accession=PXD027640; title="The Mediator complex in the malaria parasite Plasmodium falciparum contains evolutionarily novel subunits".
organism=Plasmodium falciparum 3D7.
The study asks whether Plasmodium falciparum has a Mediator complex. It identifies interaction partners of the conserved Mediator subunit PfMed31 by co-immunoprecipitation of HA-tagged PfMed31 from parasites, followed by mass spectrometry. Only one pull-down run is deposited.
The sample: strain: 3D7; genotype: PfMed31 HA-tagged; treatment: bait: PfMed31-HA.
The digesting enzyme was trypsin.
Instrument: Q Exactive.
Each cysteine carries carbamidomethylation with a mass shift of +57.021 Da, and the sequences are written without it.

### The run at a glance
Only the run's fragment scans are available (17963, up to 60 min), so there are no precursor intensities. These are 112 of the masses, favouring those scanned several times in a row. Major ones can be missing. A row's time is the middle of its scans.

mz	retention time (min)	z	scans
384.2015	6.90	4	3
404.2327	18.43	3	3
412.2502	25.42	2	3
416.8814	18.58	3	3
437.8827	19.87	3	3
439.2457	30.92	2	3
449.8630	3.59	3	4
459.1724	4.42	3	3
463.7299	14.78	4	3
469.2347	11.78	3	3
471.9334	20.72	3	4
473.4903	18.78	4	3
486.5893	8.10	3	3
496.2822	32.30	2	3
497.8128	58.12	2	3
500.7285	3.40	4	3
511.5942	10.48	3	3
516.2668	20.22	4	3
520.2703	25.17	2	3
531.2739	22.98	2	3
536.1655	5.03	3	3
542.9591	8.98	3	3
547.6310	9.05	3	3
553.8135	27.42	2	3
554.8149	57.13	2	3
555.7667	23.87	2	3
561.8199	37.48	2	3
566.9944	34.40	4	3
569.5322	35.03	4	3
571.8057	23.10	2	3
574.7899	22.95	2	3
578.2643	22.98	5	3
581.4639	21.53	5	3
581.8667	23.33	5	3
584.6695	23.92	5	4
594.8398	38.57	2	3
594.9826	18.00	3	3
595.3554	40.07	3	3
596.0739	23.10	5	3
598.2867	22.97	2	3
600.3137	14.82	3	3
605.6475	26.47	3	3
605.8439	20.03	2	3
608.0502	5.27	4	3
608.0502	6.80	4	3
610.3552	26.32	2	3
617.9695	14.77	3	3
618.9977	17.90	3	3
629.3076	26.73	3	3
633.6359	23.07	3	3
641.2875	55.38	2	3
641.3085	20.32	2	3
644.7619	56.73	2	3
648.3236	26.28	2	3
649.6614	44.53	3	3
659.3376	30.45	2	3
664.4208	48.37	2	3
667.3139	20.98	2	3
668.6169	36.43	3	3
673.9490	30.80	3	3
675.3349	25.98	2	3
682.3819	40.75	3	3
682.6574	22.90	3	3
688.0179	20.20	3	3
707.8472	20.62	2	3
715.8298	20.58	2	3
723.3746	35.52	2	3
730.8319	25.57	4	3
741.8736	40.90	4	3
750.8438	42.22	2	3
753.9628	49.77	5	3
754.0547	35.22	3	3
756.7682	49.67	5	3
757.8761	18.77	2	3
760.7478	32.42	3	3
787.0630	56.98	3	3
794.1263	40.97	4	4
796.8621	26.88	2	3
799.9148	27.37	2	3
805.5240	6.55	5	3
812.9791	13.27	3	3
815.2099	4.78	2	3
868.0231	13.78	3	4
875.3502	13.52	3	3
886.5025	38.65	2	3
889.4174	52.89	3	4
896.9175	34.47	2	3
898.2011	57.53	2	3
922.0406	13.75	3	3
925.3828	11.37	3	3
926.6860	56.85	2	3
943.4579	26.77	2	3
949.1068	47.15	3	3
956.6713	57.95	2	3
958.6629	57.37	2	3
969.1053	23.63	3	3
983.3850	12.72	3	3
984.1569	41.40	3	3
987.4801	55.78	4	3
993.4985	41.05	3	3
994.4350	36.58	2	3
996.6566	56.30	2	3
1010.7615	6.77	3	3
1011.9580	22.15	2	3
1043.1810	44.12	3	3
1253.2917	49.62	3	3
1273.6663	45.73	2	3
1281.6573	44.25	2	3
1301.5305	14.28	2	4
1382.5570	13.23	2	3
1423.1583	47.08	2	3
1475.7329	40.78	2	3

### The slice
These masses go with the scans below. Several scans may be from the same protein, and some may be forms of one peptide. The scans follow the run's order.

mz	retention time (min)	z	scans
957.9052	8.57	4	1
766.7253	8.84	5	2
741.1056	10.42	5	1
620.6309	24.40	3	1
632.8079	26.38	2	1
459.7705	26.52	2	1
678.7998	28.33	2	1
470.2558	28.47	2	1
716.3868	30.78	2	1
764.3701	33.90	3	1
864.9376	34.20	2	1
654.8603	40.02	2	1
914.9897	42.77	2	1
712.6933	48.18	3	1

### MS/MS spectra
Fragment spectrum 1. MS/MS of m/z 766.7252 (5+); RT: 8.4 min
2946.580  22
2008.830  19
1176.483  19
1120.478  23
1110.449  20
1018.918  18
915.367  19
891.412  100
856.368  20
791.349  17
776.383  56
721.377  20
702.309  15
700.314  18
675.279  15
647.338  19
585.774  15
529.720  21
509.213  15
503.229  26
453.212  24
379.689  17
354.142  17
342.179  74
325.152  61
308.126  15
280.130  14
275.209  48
Best hit: NNLQSEHVHNENYVNHASYDNDNDNDEENEKK picked at isotope +1 (medium); alternatively NNLQSEHVHNENYVNHASYDN(deam)DNDNDEENEKK (very low)
Labelled peaks for the first candidate:
2946.580  22 n/a
2008.830  19 n/a
1176.483  19 n/a
1120.478  23 y9
1110.449  20 n/a
1018.918  18 y17++
915.367  19 n/a
891.412  100 y7
856.368  20 n/a
791.349  17 n/a
776.383  56 y6
721.377  20 n/a
702.309  15 n/a
700.314  18 b12-NH3++
675.279  15 y11++
647.338  19 y5
585.774  15 n/a
529.720  21 n/a
509.213  15 n/a
503.229  26 y8++
453.212  24 b4-NH3
379.689  17 y6-H2O++
354.142  17 int SEH
342.179  74 b3
325.152  61 b3-NH3
308.126  15 n/a
280.130  14 n/a
275.209  48 y2

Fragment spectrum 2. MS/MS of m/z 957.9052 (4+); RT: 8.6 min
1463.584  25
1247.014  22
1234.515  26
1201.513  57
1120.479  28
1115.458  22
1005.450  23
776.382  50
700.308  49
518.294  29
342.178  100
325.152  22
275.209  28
Best hit: NNLQSEHVHNENYVNHASYDNDNDNDEENEKK (fairly high)
Labelled peaks:
1463.584  25 y12
1247.014  22 n/a
1234.515  26 y10
1201.513  57 n/a
1120.479  28 y9
1115.458  22 n/a
1005.450  23 y8
776.382  50 y6
700.308  49 b12-NH3++
518.294  29 y4
342.178  100 b3
325.152  22 b3-NH3
275.209  28 y2

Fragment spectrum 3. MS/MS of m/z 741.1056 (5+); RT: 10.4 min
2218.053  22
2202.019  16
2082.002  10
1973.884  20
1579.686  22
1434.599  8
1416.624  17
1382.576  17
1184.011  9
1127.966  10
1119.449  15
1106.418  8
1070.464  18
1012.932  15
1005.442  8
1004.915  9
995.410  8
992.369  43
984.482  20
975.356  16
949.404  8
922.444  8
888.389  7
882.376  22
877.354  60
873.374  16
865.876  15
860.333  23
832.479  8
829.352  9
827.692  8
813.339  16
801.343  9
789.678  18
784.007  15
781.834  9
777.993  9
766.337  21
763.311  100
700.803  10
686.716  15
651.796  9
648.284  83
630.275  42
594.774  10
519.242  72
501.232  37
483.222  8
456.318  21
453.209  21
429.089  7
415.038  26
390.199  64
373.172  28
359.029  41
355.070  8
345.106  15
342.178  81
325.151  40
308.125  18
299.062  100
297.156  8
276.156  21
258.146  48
Best hit: NNLQSEHVHNENYVNHASYDNDNDNDEENEK picked at isotope +1 (low); alternatively NNLQSEHVHNENYVN(deam)HASYDNDNDNDEENEK (very low); alternatively NNLQSEHVHNENYVNHASYDN(deam)DNDNDEENEK (very low)
Labelled peaks for the first candidate:
2218.053  22 n/a
2202.019  16 n/a
2082.002  10 n/a
1973.884  20 n/a
1579.686  22 b13
1434.599  8 n/a
1416.624  17 b12
1382.576  17 n/a
1184.011  9 n/a
1127.966  10 n/a
1119.449  15 n/a
1106.418  8 y9
1070.464  18 n/a
1012.932  15 n/a
1005.442  8 n/a
1004.915  9 n/a
995.410  8 n/a
992.369  43 n/a
984.482  20 n/a
975.356  16 y8-NH3
949.404  8 n/a
922.444  8 b8
888.389  7 b15-NH3++
882.376  22 n/a
877.354  60 y7
873.374  16 n/a
865.876  15 n/a
860.333  23 y7-NH3
832.479  8 n/a
829.352  9 n/a
827.692  8 n/a
813.339  16 n/a
801.343  9 n/a
789.678  18 n/a
784.007  15 n/a
781.834  9 b13-NH3++
777.993  9 n/a
766.337  21 n/a
763.311  100 y6
700.803  10 n/a
686.716  15 n/a
651.796  9 b11++
648.284  83 y5
630.275  42 y5-H2O
594.774  10 n/a
519.242  72 y4
501.232  37 y4-H2O
483.222  8 n/a
456.318  21 n/a
453.209  21 b4-NH3
429.089  7 n/a
415.038  26 n/a
390.199  64 y3
373.172  28 y3-NH3
359.029  41 n/a
355.070  8 n/a
345.106  15 int DND
342.178  81 b3
325.151  40 b3-NH3
308.125  18 n/a
299.062  100 n/a
297.156  8 n/a
276.156  21 y2
258.146  48 y2-H2O

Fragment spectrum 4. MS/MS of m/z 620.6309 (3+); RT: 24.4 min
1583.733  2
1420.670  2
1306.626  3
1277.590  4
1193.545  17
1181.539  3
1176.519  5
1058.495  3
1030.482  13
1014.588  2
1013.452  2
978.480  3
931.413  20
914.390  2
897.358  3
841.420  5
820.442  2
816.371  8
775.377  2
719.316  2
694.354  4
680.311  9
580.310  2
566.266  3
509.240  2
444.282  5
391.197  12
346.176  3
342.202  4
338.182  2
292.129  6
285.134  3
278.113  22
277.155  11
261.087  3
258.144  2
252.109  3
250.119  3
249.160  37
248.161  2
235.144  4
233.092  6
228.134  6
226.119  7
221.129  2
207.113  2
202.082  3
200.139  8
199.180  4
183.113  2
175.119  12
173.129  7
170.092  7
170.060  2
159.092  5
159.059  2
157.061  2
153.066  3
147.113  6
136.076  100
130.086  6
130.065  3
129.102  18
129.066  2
Best hit: YLYNIYVNHNNNYR (high)
Labelled peaks:
1583.733  2 y12
1420.670  2 y11
1306.626  3 y10
1277.590  4 b10-NH3
1193.545  17 y9
1181.539  3 n/a
1176.519  5 y9-NH3
1058.495  3 n/a
1030.482  13 y8
1014.588  2 n/a
1013.452  2 y8-NH3
978.480  3 n/a
931.413  20 y7
914.390  2 y7-NH3
897.358  3 n/a
841.420  5 n/a
820.442  2 n/a
816.371  8 n/a
775.377  2 n/a
719.316  2 n/a
694.354  4 n/a
680.311  9 y5
580.310  2 n/a
566.266  3 y4
509.240  2 n/a
444.282  5 n/a
391.197  12 int LYN
346.176  3 n/a
342.202  4 n/a
338.182  2 y2
292.129  6 n/a
285.134  3 n/a
278.113  22 int YN
277.155  11 b2
261.087  3 n/a
258.144  2 n/a
252.109  3 int NH
250.119  3 int YN-CO
249.160  37 a2
248.161  2 n/a
235.144  4 n/a
233.092  6 n/a
228.134  6 int NI
226.119  7 n/a
221.129  2 n/a
207.113  2 n/a
202.082  3 n/a
200.139  8 int NI-CO
199.180  4 n/a
183.113  2 n/a
175.119  12 y1
173.129  7 n/a
170.092  7 n/a
170.060  2 n/a
159.092  5 n/a
159.059  2 n/a
157.061  2 n/a
153.066  3 n/a
147.113  6 n/a
136.076  100 Imm-Y
130.086  6 n/a
130.065  3 n/a
129.102  18 n/a
129.066  2 n/a

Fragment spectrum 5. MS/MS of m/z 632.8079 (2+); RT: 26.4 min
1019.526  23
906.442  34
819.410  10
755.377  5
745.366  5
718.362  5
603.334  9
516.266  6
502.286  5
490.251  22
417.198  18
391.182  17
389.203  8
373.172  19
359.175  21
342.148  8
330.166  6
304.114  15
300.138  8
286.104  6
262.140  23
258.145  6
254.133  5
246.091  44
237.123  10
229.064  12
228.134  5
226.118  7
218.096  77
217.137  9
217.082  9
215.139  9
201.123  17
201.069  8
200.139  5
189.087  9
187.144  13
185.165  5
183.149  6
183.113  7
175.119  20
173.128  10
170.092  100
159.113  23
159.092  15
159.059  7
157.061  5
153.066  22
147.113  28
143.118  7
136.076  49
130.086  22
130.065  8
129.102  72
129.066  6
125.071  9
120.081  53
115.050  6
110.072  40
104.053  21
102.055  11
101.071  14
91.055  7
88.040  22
Best hit: NMLSTDIVEDK (high)
Labelled peaks:
1019.526  23 y9
906.442  34 y8
819.410  10 y7
755.377  5 n/a
745.366  5 n/a
718.362  5 y6
603.334  9 y5
516.266  6 n/a
502.286  5 n/a
490.251  22 y4
417.198  18 int LSTD
391.182  17 y3
389.203  8 n/a
373.172  19 y3-H2O
359.175  21 b3
342.148  8 b3-NH3
330.166  6 int TDI
304.114  15 int STD
300.138  8 n/a
286.104  6 int STD-H2O
262.140  23 y2
258.145  6 n/a
254.133  5 n/a
246.091  44 b2
237.123  10 n/a
229.064  12 b2-NH3
228.134  5 n/a
226.118  7 n/a
218.096  77 a2
217.137  9 n/a
217.082  9 n/a
215.139  9 n/a
201.123  17 n/a
201.069  8 n/a
200.139  5 n/a
189.087  9 n/a
187.144  13 n/a
185.165  5 n/a
183.149  6 n/a
183.113  7 n/a
175.119  20 n/a
173.128  10 n/a
170.092  100 n/a
159.113  23 n/a
159.092  15 n/a
159.059  7 n/a
157.061  5 n/a
153.066  22 n/a
147.113  28 y1
143.118  7 n/a
136.076  49 n/a
130.086  22 y1-NH3
130.065  8 n/a
129.102  72 y1-H2O
129.066  6 n/a
125.071  9 n/a
120.081  53 n/a
115.050  6 n/a
110.072  40 n/a
104.053  21 Imm-M
102.055  11 Imm-E
101.071  14 n/a
91.055  7 n/a
88.040  22 Imm-D

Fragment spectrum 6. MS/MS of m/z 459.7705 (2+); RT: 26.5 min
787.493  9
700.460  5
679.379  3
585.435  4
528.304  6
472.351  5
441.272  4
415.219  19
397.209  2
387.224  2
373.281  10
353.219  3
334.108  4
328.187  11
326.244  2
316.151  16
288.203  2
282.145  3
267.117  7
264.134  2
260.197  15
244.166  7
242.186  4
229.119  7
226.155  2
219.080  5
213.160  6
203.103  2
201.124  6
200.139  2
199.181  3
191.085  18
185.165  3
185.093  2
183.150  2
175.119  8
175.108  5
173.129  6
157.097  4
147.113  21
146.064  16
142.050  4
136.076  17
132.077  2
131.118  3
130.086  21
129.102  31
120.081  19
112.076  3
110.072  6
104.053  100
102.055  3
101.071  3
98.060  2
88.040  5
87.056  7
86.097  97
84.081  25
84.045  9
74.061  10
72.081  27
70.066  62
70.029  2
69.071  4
Best hit: MSDIVILK (high)
Labelled peaks:
787.493  9 y7
700.460  5 y6
679.379  3 n/a
585.435  4 y5
528.304  6 n/a
472.351  5 y4
441.272  4 int DIVI
415.219  19 int SDIV
397.209  2 n/a
387.224  2 n/a
373.281  10 y3
353.219  3 n/a
334.108  4 b3
328.187  11 int DIV
326.244  2 int IVI
316.151  16 int SDI
288.203  2 n/a
282.145  3 n/a
267.117  7 n/a
264.134  2 n/a
260.197  15 y2
244.166  7 n/a
242.186  4 y2-H2O
229.119  7 int DI
226.155  2 n/a
219.080  5 b2
213.160  6 int IV
203.103  2 n/a
201.124  6 int DI-CO
200.139  2 n/a
199.181  3 n/a
191.085  18 a2
185.165  3 int IV-CO
185.093  2 n/a
183.150  2 n/a
175.119  8 n/a
175.108  5 n/a
173.129  6 n/a
157.097  4 n/a
147.113  21 y1
146.064  16 n/a
142.050  4 n/a
136.076  17 n/a
132.077  2 n/a
131.118  3 n/a
130.086  21 y1-NH3
129.102  31 y1-H2O
120.081  19 n/a
112.076  3 n/a
110.072  6 n/a
104.053  100 Imm-M
102.055  3 n/a
101.071  3 n/a
98.060  2 n/a
88.040  5 Imm-D
87.056  7 n/a
86.097  97 Imm-L/I
84.081  25 Imm-K-NH3
84.045  9 n/a
74.061  10 n/a
72.081  27 Imm-V
70.066  62 n/a
70.029  2 n/a
69.071  4 n/a

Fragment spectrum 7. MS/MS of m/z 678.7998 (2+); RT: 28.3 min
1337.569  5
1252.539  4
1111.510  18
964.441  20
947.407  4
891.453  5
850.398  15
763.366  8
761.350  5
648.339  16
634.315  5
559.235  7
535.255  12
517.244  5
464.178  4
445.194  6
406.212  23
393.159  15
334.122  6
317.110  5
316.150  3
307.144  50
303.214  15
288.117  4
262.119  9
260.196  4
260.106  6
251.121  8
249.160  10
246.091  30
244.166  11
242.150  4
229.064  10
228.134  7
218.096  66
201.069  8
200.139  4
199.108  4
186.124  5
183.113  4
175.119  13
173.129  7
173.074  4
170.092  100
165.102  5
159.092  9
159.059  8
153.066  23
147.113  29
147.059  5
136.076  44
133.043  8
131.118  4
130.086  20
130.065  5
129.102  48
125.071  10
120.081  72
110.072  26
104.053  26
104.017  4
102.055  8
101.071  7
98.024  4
Best hit: NMFNSDLEVCK (high)
Labelled peaks:
1337.569  5 n/a
1252.539  4 n/a
1111.510  18 y9
964.441  20 y8
947.407  4 y8-NH3
891.453  5 n/a
850.398  15 y7
763.366  8 y6
761.350  5 n/a
648.339  16 y5
634.315  5 n/a
559.235  7 n/a
535.255  12 y4
517.244  5 y4-H2O
464.178  4 int FNSD
445.194  6 int SDLE
406.212  23 y3
393.159  15 b3
334.122  6 n/a
317.110  5 int NSD
316.150  3 int SDL
307.144  50 y2
303.214  15 n/a
288.117  4 n/a
262.119  9 int FN
260.196  4 n/a
260.106  6 int VC
251.121  8 n/a
249.160  10 n/a
246.091  30 b2
244.166  11 n/a
242.150  4 n/a
229.064  10 b2-NH3
228.134  7 n/a
218.096  66 a2
201.069  8 n/a
200.139  4 n/a
199.108  4 n/a
186.124  5 n/a
183.113  4 n/a
175.119  13 n/a
173.129  7 n/a
173.074  4 n/a
170.092  100 n/a
165.102  5 n/a
159.092  9 n/a
159.059  8 n/a
153.066  23 n/a
147.113  29 y1
147.059  5 n/a
136.076  44 n/a
133.043  8 Imm-C(cam)
131.118  4 n/a
130.086  20 y1-NH3
130.065  5 n/a
129.102  48 y1-H2O
125.071  10 n/a
120.081  72 Imm-F
110.072  26 n/a
104.053  26 Imm-M
104.017  4 n/a
102.055  8 Imm-E
101.071  7 n/a
98.024  4 n/a

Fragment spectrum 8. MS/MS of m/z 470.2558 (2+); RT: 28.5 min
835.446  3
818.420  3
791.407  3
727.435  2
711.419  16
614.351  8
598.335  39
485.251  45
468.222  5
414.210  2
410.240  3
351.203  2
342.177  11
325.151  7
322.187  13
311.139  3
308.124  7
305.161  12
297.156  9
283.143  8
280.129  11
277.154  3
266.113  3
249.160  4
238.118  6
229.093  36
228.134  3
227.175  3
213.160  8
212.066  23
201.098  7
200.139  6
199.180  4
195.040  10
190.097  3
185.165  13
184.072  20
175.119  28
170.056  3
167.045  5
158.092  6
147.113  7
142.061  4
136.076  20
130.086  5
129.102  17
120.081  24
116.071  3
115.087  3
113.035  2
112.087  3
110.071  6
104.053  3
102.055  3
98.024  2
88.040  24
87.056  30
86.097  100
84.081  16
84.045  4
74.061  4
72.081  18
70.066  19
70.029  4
Best hit: NNLLYFR (high)
Labelled peaks:
835.446  3 n/a
818.420  3 n/a
791.407  3 n/a
727.435  2 n/a
711.419  16 y5
614.351  8 n/a
598.335  39 y4
485.251  45 y3
468.222  5 y3-NH3
414.210  2 n/a
410.240  3 n/a
351.203  2 n/a
342.177  11 b3
325.151  7 b3-NH3
322.187  13 y2
311.139  3 int YF
308.124  7 n/a
305.161  12 y2-NH3
297.156  9 n/a
283.143  8 int YF-CO
280.129  11 n/a
277.154  3 int LY
266.113  3 n/a
249.160  4 int LY-CO
238.118  6 n/a
229.093  36 b2
228.134  3 int NL
227.175  3 int LL
213.160  8 n/a
212.066  23 b2-NH3
201.098  7 a2
200.139  6 int NL-CO
199.180  4 int LL-CO
195.040  10 n/a
190.097  3 n/a
185.165  13 n/a
184.072  20 n/a
175.119  28 y1
170.056  3 n/a
167.045  5 n/a
158.092  6 y1-NH3
147.113  7 n/a
142.061  4 n/a
136.076  20 Imm-Y
130.086  5 n/a
129.102  17 n/a
120.081  24 Imm-F
116.071  3 n/a
115.087  3 n/a
113.035  2 n/a
112.087  3 Imm-R-NH3
110.071  6 n/a
104.053  3 n/a
102.055  3 n/a
98.024  2 n/a
88.040  24 n/a
87.056  30 a1
86.097  100 Imm-L/I
84.081  16 n/a
84.045  4 n/a
74.061  4 n/a
72.081  18 n/a
70.066  19 n/a
70.029  4 n/a

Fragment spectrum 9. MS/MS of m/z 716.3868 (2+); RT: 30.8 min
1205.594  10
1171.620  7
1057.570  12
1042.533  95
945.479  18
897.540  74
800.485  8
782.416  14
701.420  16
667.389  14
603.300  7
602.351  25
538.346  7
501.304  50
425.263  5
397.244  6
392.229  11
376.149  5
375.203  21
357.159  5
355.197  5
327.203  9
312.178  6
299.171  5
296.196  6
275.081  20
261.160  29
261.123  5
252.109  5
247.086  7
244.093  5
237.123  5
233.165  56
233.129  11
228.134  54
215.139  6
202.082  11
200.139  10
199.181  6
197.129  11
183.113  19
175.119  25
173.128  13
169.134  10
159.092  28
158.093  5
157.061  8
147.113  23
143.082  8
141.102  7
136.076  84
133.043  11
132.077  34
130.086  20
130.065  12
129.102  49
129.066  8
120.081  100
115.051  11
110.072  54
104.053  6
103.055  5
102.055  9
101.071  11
Best hit: FLNCPVVTPSGIK (high)
Labelled peaks:
1205.594  10 n/a
1171.620  7 y11
1057.570  12 y10
1042.533  95 n/a
945.479  18 n/a
897.540  74 y9
800.485  8 y8
782.416  14 n/a
701.420  16 y7
667.389  14 n/a
603.300  7 n/a
602.351  25 y6
538.346  7 n/a
501.304  50 y5
425.263  5 n/a
397.244  6 int PVVT
392.229  11 n/a
376.149  5 n/a
375.203  21 b3
357.159  5 int CPV
355.197  5 int PSGI
327.203  9 n/a
312.178  6 n/a
299.171  5 n/a
296.196  6 int PVV
275.081  20 n/a
261.160  29 b2
261.123  5 n/a
252.109  5 n/a
247.086  7 n/a
244.093  5 n/a
237.123  5 n/a
233.165  56 a2
233.129  11 n/a
228.134  54 n/a
215.139  6 n/a
202.082  11 n/a
200.139  10 n/a
199.181  6 n/a
197.129  11 n/a
183.113  19 n/a
175.119  25 n/a
173.128  13 n/a
169.134  10 n/a
159.092  28 n/a
158.093  5 n/a
157.061  8 n/a
147.113  23 y1
143.082  8 n/a
141.102  7 n/a
136.076  84 n/a
133.043  11 Imm-C(cam)
132.077  34 n/a
130.086  20 y1-NH3
130.065  12 n/a
129.102  49 y1-H2O
129.066  8 n/a
120.081  100 Imm-F
115.051  11 n/a
110.072  54 n/a
104.053  6 n/a
103.055  5 n/a
102.055  9 n/a
101.071  11 n/a
Likely co-fragmented peptide: GAVYPYDELLHR, 2+, precursor 716.86. Ions: 129.066 -> b2 | 175.119 -> y1 | 228.134 -> b3 | 312.178 -> y2 | 425.263 -> y3 | 538.346 -> y4 | 667.389 -> y5 | 782.416 -> y6 | 945.479 -> y7 | 1042.533 -> y8 | 1205.594 -> y9

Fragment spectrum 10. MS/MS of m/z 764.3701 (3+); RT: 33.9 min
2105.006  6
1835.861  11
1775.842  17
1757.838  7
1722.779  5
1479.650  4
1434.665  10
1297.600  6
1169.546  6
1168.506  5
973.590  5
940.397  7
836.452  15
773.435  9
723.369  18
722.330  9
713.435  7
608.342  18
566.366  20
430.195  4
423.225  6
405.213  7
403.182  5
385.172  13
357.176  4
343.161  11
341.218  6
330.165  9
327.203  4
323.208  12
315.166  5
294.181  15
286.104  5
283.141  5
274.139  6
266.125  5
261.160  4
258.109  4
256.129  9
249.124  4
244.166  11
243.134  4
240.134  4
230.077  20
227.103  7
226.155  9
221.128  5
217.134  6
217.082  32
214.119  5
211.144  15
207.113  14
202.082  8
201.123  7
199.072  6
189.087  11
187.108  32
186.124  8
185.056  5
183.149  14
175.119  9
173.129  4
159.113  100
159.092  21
Best hit: DNLILFNETNDNN(deam)GASNIRR (low); alternatively DNLILFN(deam)ETNDNNGASNIRR (very low); alternatively DNLILFNETNDN(deam)NGASNIRR (very low); alternatively DNLILFNETN(deam)DNNGASNIRR (very low)
Labelled peaks for the first candidate:
2105.006  6 n/a
1835.861  11 y16
1775.842  17 n/a
1757.838  7 n/a
1722.779  5 y15
1479.650  4 n/a
1434.665  10 n/a
1297.600  6 n/a
1169.546  6 n/a
1168.506  5 n/a
973.590  5 n/a
940.397  7 n/a
836.452  15 n/a
773.435  9 y7
723.369  18 n/a
722.330  9 y13-H2O++
713.435  7 n/a
608.342  18 n/a
566.366  20 n/a
430.195  4 n/a
423.225  6 n/a
405.213  7 n/a
403.182  5 n/a
385.172  13 n/a
357.176  4 n/a
343.161  11 b3
341.218  6 n/a
330.165  9 n/a
327.203  4 n/a
323.208  12 n/a
315.166  5 a3
294.181  15 n/a
286.104  5 n/a
283.141  5 n/a
274.139  6 n/a
266.125  5 n/a
261.160  4 n/a
258.109  4 n/a
256.129  9 n/a
249.124  4 n/a
244.166  11 n/a
243.134  4 n/a
240.134  4 n/a
230.077  20 b2
227.103  7 n/a
226.155  9 n/a
221.128  5 n/a
217.134  6 n/a
217.082  32 n/a
214.119  5 n/a
211.144  15 n/a
207.113  14 n/a
202.082  8 a2
201.123  7 n/a
199.072  6 n/a
189.087  11 n/a
187.108  32 n/a
186.124  8 n/a
185.056  5 n/a
183.149  14 n/a
175.119  9 y1
173.129  4 n/a
159.113  100 n/a
159.092  21 n/a

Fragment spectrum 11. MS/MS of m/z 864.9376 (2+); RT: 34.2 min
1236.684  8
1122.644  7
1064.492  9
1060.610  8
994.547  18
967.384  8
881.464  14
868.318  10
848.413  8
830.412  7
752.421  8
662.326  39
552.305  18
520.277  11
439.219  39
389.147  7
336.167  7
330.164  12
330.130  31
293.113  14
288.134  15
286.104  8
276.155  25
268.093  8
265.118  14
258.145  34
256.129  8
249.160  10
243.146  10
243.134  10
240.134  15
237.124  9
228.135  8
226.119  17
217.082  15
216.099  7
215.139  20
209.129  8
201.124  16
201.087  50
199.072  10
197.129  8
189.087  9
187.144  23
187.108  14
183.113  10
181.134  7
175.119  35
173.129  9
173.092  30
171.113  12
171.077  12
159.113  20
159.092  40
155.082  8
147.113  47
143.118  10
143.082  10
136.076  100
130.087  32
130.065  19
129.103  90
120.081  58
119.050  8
Best hit: AEEYNKLESILYEK (high)
Labelled peaks:
1236.684  8 y10
1122.644  7 y9
1064.492  9 b9
1060.610  8 n/a
994.547  18 y8
967.384  8 n/a
881.464  14 y7
868.318  10 n/a
848.413  8 b7
830.412  7 b7-H2O
752.421  8 y6
662.326  39 n/a
552.305  18 y4
520.277  11 n/a
439.219  39 y3
389.147  7 n/a
336.167  7 n/a
330.164  12 int LES
330.130  31 b3
293.113  14 int EY
288.134  15 n/a
286.104  8 n/a
276.155  25 y2
268.093  8 n/a
265.118  14 int EY-CO
258.145  34 y2-H2O
256.129  8 n/a
249.160  10 n/a
243.146  10 int NK
243.134  10 int LE
240.134  15 n/a
237.124  9 n/a
228.135  8 n/a
226.119  17 n/a
217.082  15 int ES
216.099  7 n/a
215.139  20 int LE-CO
209.129  8 n/a
201.124  16 int SI
201.087  50 b2
199.072  10 int ES-H2O
197.129  8 n/a
189.087  9 int ES-CO
187.144  23 n/a
187.108  14 n/a
183.113  10 int SI-H2O
181.134  7 n/a
175.119  35 n/a
173.129  9 int SI-CO
173.092  30 a2
171.113  12 n/a
171.077  12 n/a
159.113  20 n/a
159.092  40 n/a
155.082  8 n/a
147.113  47 y1
143.118  10 n/a
143.082  10 n/a
136.076  100 Imm-Y
130.087  32 y1-NH3
130.065  19 n/a
129.103  90 y1-H2O
120.081  58 n/a
119.050  8 n/a

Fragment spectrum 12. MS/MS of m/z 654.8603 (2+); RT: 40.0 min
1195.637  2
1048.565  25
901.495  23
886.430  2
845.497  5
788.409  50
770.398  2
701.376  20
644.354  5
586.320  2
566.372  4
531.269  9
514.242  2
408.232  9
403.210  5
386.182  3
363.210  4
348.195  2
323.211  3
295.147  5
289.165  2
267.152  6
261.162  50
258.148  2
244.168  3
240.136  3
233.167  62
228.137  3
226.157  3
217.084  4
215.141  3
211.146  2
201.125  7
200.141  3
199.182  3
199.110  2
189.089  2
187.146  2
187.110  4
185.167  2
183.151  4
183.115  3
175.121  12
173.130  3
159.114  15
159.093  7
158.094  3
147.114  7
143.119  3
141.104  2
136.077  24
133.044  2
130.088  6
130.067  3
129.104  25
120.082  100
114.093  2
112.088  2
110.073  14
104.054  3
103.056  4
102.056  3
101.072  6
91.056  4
Best hit: LFFLSGIQNNR (fairly high)
Labelled peaks:
1195.637  2 y10
1048.565  25 y9
901.495  23 y8
886.430  2 n/a
845.497  5 n/a
788.409  50 y7
770.398  2 y7-H2O
701.376  20 y6
644.354  5 y5
586.320  2 n/a
566.372  4 n/a
531.269  9 y4
514.242  2 y4-NH3
408.232  9 b3
403.210  5 y3
386.182  3 y3-NH3
363.210  4 n/a
348.195  2 int FLS
323.211  3 n/a
295.147  5 int FF
289.165  2 y2
267.152  6 int FF-CO
261.162  50 b2
258.148  2 int LSG
244.168  3 n/a
240.136  3 int LSG-H2O
233.167  62 a2
228.137  3 n/a
226.157  3 n/a
217.084  4 n/a
215.141  3 n/a
211.146  2 n/a
201.125  7 int LS
200.141  3 n/a
199.182  3 n/a
199.110  2 n/a
189.089  2 n/a
187.146  2 n/a
187.110  4 n/a
185.167  2 n/a
183.151  4 n/a
183.115  3 int LS-H2O
175.121  12 y1
173.130  3 int LS-CO
159.114  15 n/a
159.093  7 n/a
158.094  3 y1-NH3
147.114  7 n/a
143.119  3 n/a
141.104  2 n/a
136.077  24 n/a
133.044  2 n/a
130.088  6 n/a
130.067  3 n/a
129.104  25 n/a
120.082  100 Imm-F
114.093  2 n/a
112.088  2 Imm-R-NH3
110.073  14 n/a
104.054  3 n/a
103.056  4 n/a
102.056  3 n/a
101.072  6 Imm-Q
91.056  4 n/a

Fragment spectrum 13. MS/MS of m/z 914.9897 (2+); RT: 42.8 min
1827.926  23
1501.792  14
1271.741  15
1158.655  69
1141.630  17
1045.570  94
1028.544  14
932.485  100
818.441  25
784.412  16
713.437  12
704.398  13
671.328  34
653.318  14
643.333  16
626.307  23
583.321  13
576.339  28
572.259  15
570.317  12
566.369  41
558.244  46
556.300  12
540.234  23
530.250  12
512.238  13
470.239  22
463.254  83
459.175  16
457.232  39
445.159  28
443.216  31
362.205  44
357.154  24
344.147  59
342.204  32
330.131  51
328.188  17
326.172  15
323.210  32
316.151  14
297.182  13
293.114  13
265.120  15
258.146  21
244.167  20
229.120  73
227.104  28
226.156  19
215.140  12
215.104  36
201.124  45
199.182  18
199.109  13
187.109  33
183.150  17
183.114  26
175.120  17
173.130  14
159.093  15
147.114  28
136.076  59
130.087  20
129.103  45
Best hit: LDVDDLLINNQITSQK (high)
Labelled peaks:
1827.926  23 n/a
1501.792  14 y13
1271.741  15 y11
1158.655  69 y10
1141.630  17 y10-NH3
1045.570  94 y9
1028.544  14 y9-NH3
932.485  100 y8
818.441  25 y7
784.412  16 b7
713.437  12 n/a
704.398  13 y6
671.328  34 b6
653.318  14 b6-H2O
643.333  16 a6
626.307  23 n/a
583.321  13 n/a
576.339  28 y5
572.259  15 n/a
570.317  12 n/a
566.369  41 n/a
558.244  46 b5
556.300  12 n/a
540.234  23 b5-H2O
530.250  12 a5
512.238  13 n/a
470.239  22 int INNQ
463.254  83 y4
459.175  16 n/a
457.232  39 int DDLL
445.159  28 int DVDD
443.216  31 b4
362.205  44 y3
357.154  24 int NNQ
344.147  59 int DDL
342.204  32 int DLL
330.131  51 int DVD
328.188  17 b3
326.172  15 n/a
323.210  32 n/a
316.151  14 n/a
297.182  13 n/a
293.114  13 n/a
265.120  15 n/a
258.146  21 y2-NH3
244.167  20 n/a
229.120  73 b2
227.104  28 n/a
226.156  19 n/a
215.140  12 int IT
215.104  36 int DV
201.124  45 a2
199.182  18 n/a
199.109  13 n/a
187.109  33 int DV-CO
183.150  17 n/a
183.114  26 n/a
175.120  17 n/a
173.130  14 n/a
159.093  15 n/a
147.114  28 y1
136.076  59 n/a
130.087  20 y1-NH3
129.103  45 y1-H2O

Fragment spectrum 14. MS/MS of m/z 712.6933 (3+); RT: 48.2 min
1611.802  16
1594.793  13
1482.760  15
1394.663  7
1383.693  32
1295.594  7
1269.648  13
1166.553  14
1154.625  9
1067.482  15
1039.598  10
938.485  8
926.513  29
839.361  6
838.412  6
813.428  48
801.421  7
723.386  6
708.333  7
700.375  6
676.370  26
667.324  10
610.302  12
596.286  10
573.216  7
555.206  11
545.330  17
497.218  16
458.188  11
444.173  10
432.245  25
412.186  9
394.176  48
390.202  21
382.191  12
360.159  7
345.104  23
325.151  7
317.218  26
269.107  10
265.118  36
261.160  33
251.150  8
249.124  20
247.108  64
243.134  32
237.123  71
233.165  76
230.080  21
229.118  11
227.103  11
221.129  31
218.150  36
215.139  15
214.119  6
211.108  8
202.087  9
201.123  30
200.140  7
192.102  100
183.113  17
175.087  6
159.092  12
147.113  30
Best hit: YTFIEVNDDILHMIDVAK (high)
Labelled peaks:
1611.802  16 y14
1594.793  13 n/a
1482.760  15 y13
1394.663  7 n/a
1383.693  32 y12
1295.594  7 n/a
1269.648  13 y11
1166.553  14 n/a
1154.625  9 y10
1067.482  15 n/a
1039.598  10 y9
938.485  8 n/a
926.513  29 y8
839.361  6 n/a
838.412  6 n/a
813.428  48 y7
801.421  7 n/a
723.386  6 n/a
708.333  7 n/a
700.375  6 n/a
676.370  26 y6
667.324  10 n/a
610.302  12 n/a
596.286  10 n/a
573.216  7 n/a
555.206  11 n/a
545.330  17 y5
497.218  16 int HMID
458.188  11 int EVND
444.173  10 int VNDD
432.245  25 y4
412.186  9 b3
394.176  48 b3-H2O
390.202  21 int FIE
382.191  12 int LHM
360.159  7 int MID
345.104  23 int NDD
325.151  7 n/a
317.218  26 y3
269.107  10 int HM
265.118  36 b2
261.160  33 int FI
251.150  8 int LH
249.124  20 int TF
247.108  64 b2-H2O
243.134  32 int IE
237.123  71 a2
233.165  76 int FI-CO
230.080  21 n/a
229.118  11 int EV
227.103  11 n/a
221.129  31 int TF-CO
218.150  36 y2
215.139  15 int IE-CO
214.119  6 int VN
211.108  8 int EV-H2O
202.087  9 n/a
201.123  30 y2-NH3
200.140  7 y2-H2O
192.102  100 n/a
183.113  17 n/a
175.087  6 n/a
159.092  12 n/a
147.113  30 y1

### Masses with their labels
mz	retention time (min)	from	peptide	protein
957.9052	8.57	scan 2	NNLQSEHVHNENYVNHASYDNDNDNDEENEKK	Small ribosomal subunit assembling AARP2 protein (Q8I275)
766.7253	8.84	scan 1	NNLQSEHVHNENYVNHASYDNDNDNDEENEKK picked at isotope +1 (uncertain)	Small ribosomal subunit assembling AARP2 protein (Q8I275), if the peptide is right
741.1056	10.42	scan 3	NNLQSEHVHNENYVNHASYDNDNDNDEENEK picked at isotope +1 (uncertain)	Small ribosomal subunit assembling AARP2 protein (Q8I275)
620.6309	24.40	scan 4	YLYNIYVNHNNNYR	Small ribosomal subunit assembling AARP2 protein (Q8I275)
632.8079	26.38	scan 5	NMLSTDIVEDK	Small ribosomal subunit assembling AARP2 protein (Q8I275)
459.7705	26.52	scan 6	MSDIVILK	Small ribosomal subunit assembling AARP2 protein (Q8I275)
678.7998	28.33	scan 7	NMFNSDLEVCK	Small ribosomal subunit assembling AARP2 protein (Q8I275)
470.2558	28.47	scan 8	NNLLYFR	Small ribosomal subunit assembling AARP2 protein (Q8I275)
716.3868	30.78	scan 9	FLNCPVVTPSGIK	Small ribosomal subunit assembling AARP2 protein (Q8I275)
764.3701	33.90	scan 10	DNLILFNETNDNN(deam)GASNIRR (uncertain)	Small ribosomal subunit assembling AARP2 protein (Q8I275), if the peptide is right
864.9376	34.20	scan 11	AEEYNKLESILYEK	Small ribosomal subunit assembling AARP2 protein (Q8I275)
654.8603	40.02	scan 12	LFFLSGIQNNR	Small ribosomal subunit assembling AARP2 protein (Q8I275)
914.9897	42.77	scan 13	LDVDDLLINNQITSQK	Small ribosomal subunit assembling AARP2 protein (Q8I275)
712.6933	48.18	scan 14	YTFIEVNDDILHMIDVAK	Small ribosomal subunit assembling AARP2 protein (Q8I275)

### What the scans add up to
- Scans 2, 3, 4, 5, 6, 7, 8, 9, 11, 12, 13 and 14: 12 peptides of Small ribosomal subunit assembling AARP2 protein (PF3D7_0106700, Q8I275). These scans cover residues 119-136, 207-217, 252-299, 577-590, 814-820, 852-862, 1214-1237, 1260-1267 and 1294-1307 of its 1434 residues. Scans 1 and 10 may belong here too.